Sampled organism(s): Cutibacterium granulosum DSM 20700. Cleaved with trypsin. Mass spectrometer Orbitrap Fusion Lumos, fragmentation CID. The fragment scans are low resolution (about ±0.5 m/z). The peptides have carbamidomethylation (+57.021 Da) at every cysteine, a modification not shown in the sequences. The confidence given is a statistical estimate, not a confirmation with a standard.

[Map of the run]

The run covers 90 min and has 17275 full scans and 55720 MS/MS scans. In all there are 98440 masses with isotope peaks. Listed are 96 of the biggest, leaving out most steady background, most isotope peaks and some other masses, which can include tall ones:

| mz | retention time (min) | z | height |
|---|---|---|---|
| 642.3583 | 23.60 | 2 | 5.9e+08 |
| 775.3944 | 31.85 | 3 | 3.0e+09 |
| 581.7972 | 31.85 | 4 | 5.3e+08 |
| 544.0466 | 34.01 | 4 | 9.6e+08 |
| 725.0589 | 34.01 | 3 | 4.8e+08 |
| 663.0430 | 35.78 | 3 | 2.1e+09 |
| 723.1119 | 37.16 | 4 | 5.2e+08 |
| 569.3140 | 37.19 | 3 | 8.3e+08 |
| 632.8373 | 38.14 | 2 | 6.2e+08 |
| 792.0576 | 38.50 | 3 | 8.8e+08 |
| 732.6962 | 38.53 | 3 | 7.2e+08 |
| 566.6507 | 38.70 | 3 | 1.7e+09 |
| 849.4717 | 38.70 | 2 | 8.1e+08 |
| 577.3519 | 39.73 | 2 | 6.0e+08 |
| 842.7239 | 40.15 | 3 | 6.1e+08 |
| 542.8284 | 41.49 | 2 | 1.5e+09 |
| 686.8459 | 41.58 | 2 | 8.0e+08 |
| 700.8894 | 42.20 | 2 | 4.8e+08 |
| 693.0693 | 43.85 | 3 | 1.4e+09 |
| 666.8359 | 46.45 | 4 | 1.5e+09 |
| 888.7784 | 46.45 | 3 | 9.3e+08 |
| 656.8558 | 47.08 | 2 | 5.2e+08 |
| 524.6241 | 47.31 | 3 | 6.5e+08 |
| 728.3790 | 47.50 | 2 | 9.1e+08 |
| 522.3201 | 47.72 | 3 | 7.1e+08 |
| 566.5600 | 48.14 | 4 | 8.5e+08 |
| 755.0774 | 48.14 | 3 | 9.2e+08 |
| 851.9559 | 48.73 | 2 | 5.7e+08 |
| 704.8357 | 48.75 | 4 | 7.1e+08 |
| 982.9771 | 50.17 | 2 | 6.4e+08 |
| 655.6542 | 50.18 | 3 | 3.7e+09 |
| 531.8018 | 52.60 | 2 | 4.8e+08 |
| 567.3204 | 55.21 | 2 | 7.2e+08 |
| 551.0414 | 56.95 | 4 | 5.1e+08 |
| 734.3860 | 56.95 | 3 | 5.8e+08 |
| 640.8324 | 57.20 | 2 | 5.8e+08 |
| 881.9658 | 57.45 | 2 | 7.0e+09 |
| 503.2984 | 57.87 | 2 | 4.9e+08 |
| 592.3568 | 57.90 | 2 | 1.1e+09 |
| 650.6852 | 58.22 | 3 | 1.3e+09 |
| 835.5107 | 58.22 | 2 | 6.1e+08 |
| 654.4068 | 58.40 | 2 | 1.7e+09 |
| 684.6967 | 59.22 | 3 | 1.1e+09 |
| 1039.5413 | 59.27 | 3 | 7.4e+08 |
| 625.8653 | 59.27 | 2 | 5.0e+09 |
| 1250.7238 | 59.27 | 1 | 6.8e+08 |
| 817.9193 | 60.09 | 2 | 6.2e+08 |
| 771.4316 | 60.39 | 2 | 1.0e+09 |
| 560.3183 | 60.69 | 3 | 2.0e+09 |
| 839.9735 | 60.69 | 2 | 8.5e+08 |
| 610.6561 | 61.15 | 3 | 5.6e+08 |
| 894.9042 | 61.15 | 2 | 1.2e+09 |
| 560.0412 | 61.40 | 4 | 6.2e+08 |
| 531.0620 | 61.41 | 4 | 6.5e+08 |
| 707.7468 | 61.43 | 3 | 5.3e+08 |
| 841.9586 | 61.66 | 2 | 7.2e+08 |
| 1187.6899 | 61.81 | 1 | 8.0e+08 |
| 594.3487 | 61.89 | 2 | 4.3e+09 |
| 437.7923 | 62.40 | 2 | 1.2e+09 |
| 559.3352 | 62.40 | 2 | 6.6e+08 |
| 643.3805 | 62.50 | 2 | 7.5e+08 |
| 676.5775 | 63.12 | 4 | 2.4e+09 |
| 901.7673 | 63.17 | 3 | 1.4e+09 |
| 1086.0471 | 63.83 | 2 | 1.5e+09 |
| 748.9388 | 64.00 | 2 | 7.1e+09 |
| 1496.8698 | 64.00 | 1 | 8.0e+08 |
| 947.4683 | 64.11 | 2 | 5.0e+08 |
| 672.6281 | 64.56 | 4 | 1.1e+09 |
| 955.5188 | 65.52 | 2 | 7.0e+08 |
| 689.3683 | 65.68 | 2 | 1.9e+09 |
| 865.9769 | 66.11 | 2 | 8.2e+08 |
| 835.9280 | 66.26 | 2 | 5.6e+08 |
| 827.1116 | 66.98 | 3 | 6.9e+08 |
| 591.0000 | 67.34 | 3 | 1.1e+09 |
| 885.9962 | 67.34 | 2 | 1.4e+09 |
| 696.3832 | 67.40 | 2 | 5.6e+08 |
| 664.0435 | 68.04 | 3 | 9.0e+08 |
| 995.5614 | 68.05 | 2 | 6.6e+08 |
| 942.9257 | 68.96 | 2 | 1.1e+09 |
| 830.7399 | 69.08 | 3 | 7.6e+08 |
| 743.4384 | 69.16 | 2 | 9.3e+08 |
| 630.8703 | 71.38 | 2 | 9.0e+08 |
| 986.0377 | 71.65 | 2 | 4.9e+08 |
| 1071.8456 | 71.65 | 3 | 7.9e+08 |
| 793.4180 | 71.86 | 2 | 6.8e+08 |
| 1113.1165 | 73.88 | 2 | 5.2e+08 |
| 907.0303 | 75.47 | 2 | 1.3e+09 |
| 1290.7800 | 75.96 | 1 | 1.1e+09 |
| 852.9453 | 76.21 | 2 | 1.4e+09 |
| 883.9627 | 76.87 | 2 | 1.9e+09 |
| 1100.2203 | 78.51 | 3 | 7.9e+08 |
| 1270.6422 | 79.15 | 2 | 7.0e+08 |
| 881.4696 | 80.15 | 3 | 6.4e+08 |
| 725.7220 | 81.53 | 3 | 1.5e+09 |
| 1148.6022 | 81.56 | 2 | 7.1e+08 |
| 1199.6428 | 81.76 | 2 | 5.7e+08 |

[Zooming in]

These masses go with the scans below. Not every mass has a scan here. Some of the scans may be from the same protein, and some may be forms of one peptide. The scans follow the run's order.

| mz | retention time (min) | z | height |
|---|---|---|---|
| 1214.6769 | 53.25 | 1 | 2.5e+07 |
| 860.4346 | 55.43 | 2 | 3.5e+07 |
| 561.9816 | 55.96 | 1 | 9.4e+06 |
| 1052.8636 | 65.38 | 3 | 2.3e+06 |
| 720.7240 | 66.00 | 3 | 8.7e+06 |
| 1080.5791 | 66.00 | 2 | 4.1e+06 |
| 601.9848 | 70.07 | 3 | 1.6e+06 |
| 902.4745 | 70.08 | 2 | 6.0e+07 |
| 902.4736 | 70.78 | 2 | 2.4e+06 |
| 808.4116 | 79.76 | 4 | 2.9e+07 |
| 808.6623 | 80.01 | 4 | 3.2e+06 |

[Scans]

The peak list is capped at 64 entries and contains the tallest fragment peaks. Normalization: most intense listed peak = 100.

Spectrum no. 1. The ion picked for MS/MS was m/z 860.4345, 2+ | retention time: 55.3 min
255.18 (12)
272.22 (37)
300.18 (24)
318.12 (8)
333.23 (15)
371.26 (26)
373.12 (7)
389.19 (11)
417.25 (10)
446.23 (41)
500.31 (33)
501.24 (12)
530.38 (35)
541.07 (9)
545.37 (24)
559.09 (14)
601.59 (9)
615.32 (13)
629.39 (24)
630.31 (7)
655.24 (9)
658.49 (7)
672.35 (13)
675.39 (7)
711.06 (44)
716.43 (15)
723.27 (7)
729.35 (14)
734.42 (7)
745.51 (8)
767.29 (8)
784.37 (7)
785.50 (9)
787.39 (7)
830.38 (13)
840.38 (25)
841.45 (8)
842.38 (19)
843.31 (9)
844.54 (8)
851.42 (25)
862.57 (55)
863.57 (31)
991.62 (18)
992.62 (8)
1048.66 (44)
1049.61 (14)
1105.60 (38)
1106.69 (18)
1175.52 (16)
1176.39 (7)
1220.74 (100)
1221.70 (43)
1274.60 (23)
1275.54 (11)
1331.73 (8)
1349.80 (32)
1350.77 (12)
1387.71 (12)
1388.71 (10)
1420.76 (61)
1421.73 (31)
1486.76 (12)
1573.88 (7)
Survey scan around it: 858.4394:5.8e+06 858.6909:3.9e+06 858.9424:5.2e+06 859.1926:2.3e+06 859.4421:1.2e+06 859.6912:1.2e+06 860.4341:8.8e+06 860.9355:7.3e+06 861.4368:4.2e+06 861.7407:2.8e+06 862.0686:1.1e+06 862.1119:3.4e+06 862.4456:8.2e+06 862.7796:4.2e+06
Fragment annotation: 333.23 -> y3; 446.23 -> y4; 545.37 -> y5; 862.57 -> y8; 991.62 -> y9; 1048.66 -> y10; 1105.60 -> y11; 1220.74 -> y12; 1349.80 -> y13; 675.39 -> y13^2; 1420.76 -> y14; 711.06 -> y14^2; 300.18 -> b2; 371.26 -> b3; 500.31 -> b4; 615.32 -> b5; 672.35 -> b6; 729.35 -> b7; 1175.52 -> b11; 1274.60 -> b12; 1387.71 -> b13; 1486.76 -> b14; 1573.88 -> b15; 1331.73 -> y13-H2O; 655.24 -> b6-NH3; 840.38 -> b8-H2O; 272.22 -> a2; 830.38 -> a8; 851.42 -> parent-H2O^2; 501.24 -> b4 isotope; 841.45 -> b8-H2O isotope; 863.57 -> y8 isotope; 992.62 -> y9 isotope; 1049.61 -> y10 isotope; 1106.69 -> y11 isotope; 1176.39 -> b11 isotope; 1221.70 -> y12 isotope; 1275.54 -> b12 isotope; 1350.77 -> y13 isotope; 1388.71 -> b13 isotope; 1421.73 -> y14 isotope
Candidate peptides: {"WIAEN[+0.9840]GGEPGYVIVSK": "99%"}
Protein: Chaperonin GroEL (groEL, A0A9X5R4R2)

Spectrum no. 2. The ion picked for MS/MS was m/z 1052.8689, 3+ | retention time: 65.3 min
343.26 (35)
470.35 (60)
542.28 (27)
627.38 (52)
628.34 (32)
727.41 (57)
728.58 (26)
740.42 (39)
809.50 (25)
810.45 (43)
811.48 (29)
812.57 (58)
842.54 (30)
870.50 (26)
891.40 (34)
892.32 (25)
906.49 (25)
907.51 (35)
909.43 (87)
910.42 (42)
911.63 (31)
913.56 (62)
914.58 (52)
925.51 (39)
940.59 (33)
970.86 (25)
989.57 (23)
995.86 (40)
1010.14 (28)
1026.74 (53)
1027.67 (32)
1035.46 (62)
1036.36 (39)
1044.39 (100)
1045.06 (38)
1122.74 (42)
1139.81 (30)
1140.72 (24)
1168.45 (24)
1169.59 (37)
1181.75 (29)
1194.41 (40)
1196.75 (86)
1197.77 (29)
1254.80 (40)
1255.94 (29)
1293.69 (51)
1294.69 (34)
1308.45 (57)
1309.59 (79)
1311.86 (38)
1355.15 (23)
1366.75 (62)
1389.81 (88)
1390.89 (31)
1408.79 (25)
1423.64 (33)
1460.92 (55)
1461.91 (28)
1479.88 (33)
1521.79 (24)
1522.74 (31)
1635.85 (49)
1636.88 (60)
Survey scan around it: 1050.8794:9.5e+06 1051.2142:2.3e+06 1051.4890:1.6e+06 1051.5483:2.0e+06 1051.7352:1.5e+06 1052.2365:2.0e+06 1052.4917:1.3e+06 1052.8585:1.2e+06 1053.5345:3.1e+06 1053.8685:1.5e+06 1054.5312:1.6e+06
Fragment annotation: 343.26 -> y3; 727.41 -> y7; 842.54 -> y8; 913.56 -> y9; 1026.74 -> y10; 1139.81 -> y11; 1254.80 -> y12; 1308.45 -> y25^2; 542.28 -> b5; 1168.45 -> b11; 1122.74 -> b21^2; 1293.69 -> b25^2; 728.58 -> y7 isotope; 1027.67 -> y10 isotope; 1140.72 -> y11 isotope; 1255.94 -> y12 isotope
Candidate peptides: {"VAELEPGHGYN[+0.9840]GKTGEYVDLIADGVIDPVK": "60%", "none of these": "40%"}
Protein: Chaperonin GroEL (groEL, A0A9X5R4R2), if the peptide is right

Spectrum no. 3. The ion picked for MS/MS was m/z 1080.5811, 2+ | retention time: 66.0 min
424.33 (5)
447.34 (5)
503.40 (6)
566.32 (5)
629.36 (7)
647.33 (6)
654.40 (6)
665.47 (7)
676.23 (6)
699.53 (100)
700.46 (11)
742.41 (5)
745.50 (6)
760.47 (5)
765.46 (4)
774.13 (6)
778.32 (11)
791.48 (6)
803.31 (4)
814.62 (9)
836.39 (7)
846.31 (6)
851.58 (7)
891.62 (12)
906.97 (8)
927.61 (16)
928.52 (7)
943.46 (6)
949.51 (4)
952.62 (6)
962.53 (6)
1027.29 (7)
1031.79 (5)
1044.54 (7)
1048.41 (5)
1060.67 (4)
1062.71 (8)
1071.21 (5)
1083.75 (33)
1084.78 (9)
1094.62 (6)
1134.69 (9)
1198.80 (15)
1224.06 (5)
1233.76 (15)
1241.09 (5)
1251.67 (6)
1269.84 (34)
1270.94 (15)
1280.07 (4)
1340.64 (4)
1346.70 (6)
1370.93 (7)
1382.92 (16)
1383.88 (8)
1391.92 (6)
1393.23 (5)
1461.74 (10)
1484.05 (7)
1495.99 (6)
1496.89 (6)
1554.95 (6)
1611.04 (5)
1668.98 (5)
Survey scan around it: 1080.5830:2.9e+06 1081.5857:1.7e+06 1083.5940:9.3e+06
Fragment annotation: 503.40 -> y4; 699.53 -> y6; 814.62 -> y7; 927.61 -> y8; 1083.75 -> y10; 1198.80 -> y11; 1269.84 -> y12; 1382.92 -> y13; 1495.99 -> y14; 1611.04 -> y15; 665.47 -> b6; 778.32 -> b7; 891.62 -> b8; 962.53 -> b9; 1134.69 -> b11; 1233.76 -> b12; 1346.70 -> b13; 1461.74 -> b14; 647.33 -> b6-H2O; 760.47 -> b7-H2O; 700.46 -> y6 isotope; 928.52 -> y8 isotope; 1084.78 -> y10 isotope; 1270.94 -> y12 isotope; 1383.88 -> y13 isotope; 1496.89 -> y14 isotope
Candidate peptides: {"TGEYVDLIADGVIDPVKVTR": "99%"}
Protein: Chaperonin GroEL (groEL, A0A9X5R4R2)

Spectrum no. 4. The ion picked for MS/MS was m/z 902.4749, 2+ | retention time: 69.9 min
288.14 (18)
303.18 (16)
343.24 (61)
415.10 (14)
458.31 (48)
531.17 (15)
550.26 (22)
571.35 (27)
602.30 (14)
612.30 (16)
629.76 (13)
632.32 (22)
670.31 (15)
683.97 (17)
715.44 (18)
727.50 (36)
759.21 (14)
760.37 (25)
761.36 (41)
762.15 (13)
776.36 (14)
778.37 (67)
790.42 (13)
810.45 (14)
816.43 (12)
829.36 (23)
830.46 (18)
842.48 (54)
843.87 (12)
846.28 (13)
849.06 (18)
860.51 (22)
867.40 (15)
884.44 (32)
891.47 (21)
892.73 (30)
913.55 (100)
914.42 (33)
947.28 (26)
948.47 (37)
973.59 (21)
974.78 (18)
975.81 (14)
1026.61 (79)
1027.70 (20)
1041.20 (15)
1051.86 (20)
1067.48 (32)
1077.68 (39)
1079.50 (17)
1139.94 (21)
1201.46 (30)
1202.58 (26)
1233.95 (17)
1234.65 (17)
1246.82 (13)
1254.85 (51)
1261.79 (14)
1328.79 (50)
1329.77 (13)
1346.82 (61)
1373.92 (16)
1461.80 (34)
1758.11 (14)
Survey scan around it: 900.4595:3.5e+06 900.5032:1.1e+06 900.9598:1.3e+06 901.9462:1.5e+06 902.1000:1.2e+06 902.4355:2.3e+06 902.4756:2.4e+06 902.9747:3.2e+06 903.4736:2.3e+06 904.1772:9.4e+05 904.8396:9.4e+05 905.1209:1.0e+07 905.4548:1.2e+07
Compared with scan 3, this peptide measures about 356.21 Da lighter. Recurring here: scan 3's b7, b8, b13 and b14. Shifted by that mass: scan 3's y6 to 343.24 (y3 here), y7 to 458.31 (y4 here), y8 to 571.35 (y5 here), y10 to 727.50 (y7 here), y11 to 842.48 (y8 here).
Fragment annotation: 343.24 -> y3; 458.31 -> y4; 571.35 -> y5; 670.31 -> y6; 727.50 -> y7; 842.48 -> y8; 913.55 -> y9; 1026.61 -> y10; 1254.85 -> y12; 759.21 -> y14^2; 288.14 -> b3; 550.26 -> b5; 778.37 -> b7; 891.47 -> b8; 1077.68 -> b10; 1346.82 -> b13; 1461.80 -> b14; 760.37 -> b7-H2O; 1328.79 -> b13-H2O; 914.42 -> y9 isotope; 1027.70 -> y10 isotope; 1329.77 -> b13-H2O isotope
Candidate peptides: {"TGEYVDLIADGVIDPVK": "99%"}
Protein: Chaperonin GroEL (groEL, A0A9X5R4R2)

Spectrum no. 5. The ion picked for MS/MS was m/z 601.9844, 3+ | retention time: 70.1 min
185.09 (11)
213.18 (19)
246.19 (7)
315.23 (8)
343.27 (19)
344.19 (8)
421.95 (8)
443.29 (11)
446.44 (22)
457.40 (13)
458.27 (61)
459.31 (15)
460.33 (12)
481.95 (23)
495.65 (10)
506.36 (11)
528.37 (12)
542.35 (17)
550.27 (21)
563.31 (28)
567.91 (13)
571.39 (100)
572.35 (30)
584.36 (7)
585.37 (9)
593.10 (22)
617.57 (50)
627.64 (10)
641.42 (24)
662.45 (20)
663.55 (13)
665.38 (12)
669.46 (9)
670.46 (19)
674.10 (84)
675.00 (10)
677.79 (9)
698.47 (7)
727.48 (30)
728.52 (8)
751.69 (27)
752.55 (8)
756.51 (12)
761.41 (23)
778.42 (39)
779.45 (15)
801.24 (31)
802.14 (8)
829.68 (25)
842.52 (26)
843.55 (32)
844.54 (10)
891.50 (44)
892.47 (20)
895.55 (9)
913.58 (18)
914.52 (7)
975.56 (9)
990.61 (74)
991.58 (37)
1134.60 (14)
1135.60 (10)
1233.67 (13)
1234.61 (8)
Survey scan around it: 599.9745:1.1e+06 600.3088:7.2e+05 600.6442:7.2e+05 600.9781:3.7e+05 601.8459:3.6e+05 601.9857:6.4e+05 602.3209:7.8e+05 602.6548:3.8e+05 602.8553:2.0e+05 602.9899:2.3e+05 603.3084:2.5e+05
The same neutral mass as scan 4, at another charge and at about the same time. The peaks in common include scan 4's b8, y3, y4, y5, y6, y7, y8 and y9.
Fragment annotation: 246.19 -> y2; 343.27 -> y3; 458.27 -> y4; 571.39 -> y5; 670.46 -> y6; 727.48 -> y7; 842.52 -> y8; 421.95 -> y8^2; 913.58 -> y9; 457.40 -> y9^2; 550.27 -> b5; 665.38 -> b6; 778.42 -> b7; 891.50 -> b8; 446.44 -> b8^2; 481.95 -> b9^2; 1134.60 -> b11; 567.91 -> b11^2; 1233.67 -> b12; 617.57 -> b12^2; 674.10 -> b13^2; 829.68 -> b16^2; 895.55 -> y9-H2O; 459.31 -> y4 isotope; 572.35 -> y5 isotope; 728.52 -> y7 isotope; 779.45 -> b7 isotope; 892.47 -> b8 isotope; 914.52 -> y9 isotope; 1135.60 -> b11 isotope; 1234.61 -> b12 isotope
Candidate peptides: {"TGEYVDLIADGVIDPVK": "99%"}
Protein: Chaperonin GroEL (groEL, A0A9X5R4R2)

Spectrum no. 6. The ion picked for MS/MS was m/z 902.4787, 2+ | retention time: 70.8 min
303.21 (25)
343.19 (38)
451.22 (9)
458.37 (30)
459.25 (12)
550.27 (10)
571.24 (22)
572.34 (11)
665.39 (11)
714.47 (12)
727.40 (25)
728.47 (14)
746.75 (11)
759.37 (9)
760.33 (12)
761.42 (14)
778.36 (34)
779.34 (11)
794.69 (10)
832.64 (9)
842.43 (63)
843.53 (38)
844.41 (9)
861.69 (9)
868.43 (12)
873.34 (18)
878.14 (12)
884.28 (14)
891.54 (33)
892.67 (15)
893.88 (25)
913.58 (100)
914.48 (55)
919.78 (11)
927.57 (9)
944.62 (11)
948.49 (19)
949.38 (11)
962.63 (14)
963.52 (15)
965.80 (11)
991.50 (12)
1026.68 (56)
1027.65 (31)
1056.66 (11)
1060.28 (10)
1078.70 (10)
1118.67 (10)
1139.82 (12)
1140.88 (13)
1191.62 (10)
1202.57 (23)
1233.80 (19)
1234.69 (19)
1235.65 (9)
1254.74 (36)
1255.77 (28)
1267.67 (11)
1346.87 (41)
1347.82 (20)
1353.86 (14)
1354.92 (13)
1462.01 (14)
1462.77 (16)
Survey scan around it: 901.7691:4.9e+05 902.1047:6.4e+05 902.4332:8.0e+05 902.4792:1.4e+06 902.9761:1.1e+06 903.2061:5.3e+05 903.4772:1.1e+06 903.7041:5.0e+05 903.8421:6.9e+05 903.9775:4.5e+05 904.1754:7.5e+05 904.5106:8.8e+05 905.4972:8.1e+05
Same precursor as scan 4. The peaks in common include scan 4's y3, y4, y5, y7, y8, y9, y10 and y12.
Fragment annotation: 343.19 -> y3; 458.37 -> y4; 571.24 -> y5; 727.40 -> y7; 842.43 -> y8; 913.58 -> y9; 1026.68 -> y10; 1139.82 -> y11; 1254.74 -> y12; 1353.86 -> y13; 451.22 -> b4; 550.27 -> b5; 665.39 -> b6; 778.36 -> b7; 891.54 -> b8; 962.63 -> b9; 1233.80 -> b12; 1346.87 -> b13; 760.33 -> b7-H2O; 944.62 -> b9-H2O; 459.25 -> y4 isotope; 572.34 -> y5 isotope; 728.47 -> y7 isotope; 779.34 -> b7 isotope; 843.53 -> y8 isotope; 892.67 -> b8 isotope; 914.48 -> y9 isotope; 1027.65 -> y10 isotope; 1255.77 -> y12 isotope; 1347.82 -> b13 isotope; 1354.92 -> y13 isotope
Candidate peptides: {"TGEYVDLIADGVIDPVK": "99%"}
Protein: Chaperonin GroEL (groEL, A0A9X5R4R2)

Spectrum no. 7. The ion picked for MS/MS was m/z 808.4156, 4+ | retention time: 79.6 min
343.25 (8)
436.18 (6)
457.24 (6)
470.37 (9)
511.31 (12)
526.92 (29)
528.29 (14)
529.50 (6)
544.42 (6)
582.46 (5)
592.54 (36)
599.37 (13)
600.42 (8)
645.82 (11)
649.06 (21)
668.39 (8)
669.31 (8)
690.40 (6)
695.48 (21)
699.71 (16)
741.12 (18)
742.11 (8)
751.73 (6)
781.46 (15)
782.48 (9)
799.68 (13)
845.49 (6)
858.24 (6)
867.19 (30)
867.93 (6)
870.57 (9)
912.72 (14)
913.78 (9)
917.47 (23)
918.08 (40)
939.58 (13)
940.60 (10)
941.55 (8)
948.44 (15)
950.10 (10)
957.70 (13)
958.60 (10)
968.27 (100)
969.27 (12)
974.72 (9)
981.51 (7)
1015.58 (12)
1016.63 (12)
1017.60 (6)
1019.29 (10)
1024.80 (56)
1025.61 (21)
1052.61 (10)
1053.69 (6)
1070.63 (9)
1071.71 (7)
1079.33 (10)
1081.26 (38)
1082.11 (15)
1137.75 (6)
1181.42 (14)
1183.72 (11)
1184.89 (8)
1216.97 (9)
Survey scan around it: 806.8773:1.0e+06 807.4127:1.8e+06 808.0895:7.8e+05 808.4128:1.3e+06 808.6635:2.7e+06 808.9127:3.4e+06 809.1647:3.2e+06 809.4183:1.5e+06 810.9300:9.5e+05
Fragment annotation: 948.44 -> y8; 695.48 -> y12^2; 867.19 -> y15^2; 917.47 -> y16^2; 968.27 -> y17^2; 1024.80 -> y18^2; 1081.26 -> y19^2; 1137.75 -> y20^2; 1181.42 -> y21^2; 1216.97 -> y22^2; 343.25 -> b4; 457.24 -> b5; 528.29 -> b6; 599.37 -> b7; 799.68 -> b9; 870.57 -> b10; 957.70 -> b11; 1070.63 -> b12; 1183.72 -> b13; 592.54 -> b13^2; 699.71 -> b15^2; 511.31 -> b6-NH3; 582.46 -> b7-NH3; 668.39 -> b8-H2O; 669.31 -> b8-NH3; 781.46 -> b9-H2O; 939.58 -> b11-H2O; 1052.61 -> b12-H2O; 690.40 -> b15-H2O^2; 741.12 -> b16-H2O^2; 912.72 -> b19-H2O^2; 645.82 -> y11^2 or y17^3; 782.48 -> b9-H2O isotope; 1071.71 -> b12 isotope; 1184.89 -> b13 isotope
Candidate peptides: {"SALANAASIASLLLTTETLVVDKPDDEDDDK": "90%"}
Protein: Chaperonin GroEL (groEL, A0A9X5R4R2)

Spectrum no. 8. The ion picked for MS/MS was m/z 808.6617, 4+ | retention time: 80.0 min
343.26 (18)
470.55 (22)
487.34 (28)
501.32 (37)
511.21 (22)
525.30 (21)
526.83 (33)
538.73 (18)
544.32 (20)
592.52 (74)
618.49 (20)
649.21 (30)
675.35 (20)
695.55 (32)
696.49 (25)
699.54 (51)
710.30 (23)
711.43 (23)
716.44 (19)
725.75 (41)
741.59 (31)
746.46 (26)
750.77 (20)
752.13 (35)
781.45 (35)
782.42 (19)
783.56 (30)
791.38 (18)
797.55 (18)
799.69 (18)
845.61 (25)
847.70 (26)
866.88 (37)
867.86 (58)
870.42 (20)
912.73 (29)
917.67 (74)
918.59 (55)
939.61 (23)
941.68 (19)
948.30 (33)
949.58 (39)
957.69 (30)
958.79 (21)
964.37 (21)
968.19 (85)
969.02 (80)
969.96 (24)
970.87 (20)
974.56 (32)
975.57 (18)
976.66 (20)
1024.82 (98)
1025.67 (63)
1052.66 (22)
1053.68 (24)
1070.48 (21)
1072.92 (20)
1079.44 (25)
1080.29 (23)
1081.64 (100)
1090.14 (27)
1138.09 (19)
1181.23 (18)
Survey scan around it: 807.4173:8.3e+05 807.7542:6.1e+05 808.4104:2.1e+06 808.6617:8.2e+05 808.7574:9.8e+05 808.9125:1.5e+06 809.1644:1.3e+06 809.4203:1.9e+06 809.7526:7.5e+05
Fragment annotation: 948.30 -> y8; 538.73 -> y9^2; 695.55 -> y12^2; 752.13 -> y13^2; 866.88 -> y15^2; 917.67 -> y16^2; 968.19 -> y17^2; 1024.82 -> y18^2; 1181.23 -> y21^2; 343.26 -> b4; 870.42 -> b10; 1070.48 -> b12; 699.54 -> b15^2; 511.21 -> b6-NH3; 781.45 -> b9-H2O; 1052.66 -> b12-H2O; 912.73 -> b19-H2O^2; 782.42 -> b9-H2O isotope
Candidate peptides: {"SALANAASIASLLLTTETLVVDKPDDEDDDK as its M+1 isotope": "90%"}
Protein: Chaperonin GroEL (groEL, A0A9X5R4R2)

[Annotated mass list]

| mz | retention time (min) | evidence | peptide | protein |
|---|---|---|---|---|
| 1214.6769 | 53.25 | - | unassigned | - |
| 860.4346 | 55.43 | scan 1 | WIAEN[+0.9840]GGEPGYVIVSK | groEL |
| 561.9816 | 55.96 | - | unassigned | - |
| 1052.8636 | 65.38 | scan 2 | VAELEPGHGYN[+0.9840]GKTGEYVDLIADGVIDPVK (uncertain) | groEL, if the peptide is right |
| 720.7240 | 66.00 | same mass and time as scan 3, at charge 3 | TGEYVDLIADGVIDPVKVTR | groEL |
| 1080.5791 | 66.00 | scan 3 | TGEYVDLIADGVIDPVKVTR | groEL |
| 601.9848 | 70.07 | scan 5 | TGEYVDLIADGVIDPVK | groEL |
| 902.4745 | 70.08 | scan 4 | TGEYVDLIADGVIDPVK | groEL |
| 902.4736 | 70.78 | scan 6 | TGEYVDLIADGVIDPVK | groEL |
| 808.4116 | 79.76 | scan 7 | SALANAASIASLLLTTETLVVDKPDDEDDDK | groEL |
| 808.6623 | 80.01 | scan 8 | SALANAASIASLLLTTETLVVDKPDDEDDDK as its M+1 isotope | groEL |

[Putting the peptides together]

- Scans 1, 3, 4, 5, 6, 7 and 8: 4 peptides of Chaperonin GroEL (groEL, A0A9X5R4R2). These scans cover residues 452-467 and 481-531 of its 531 residues. Scan 2 may belong here too.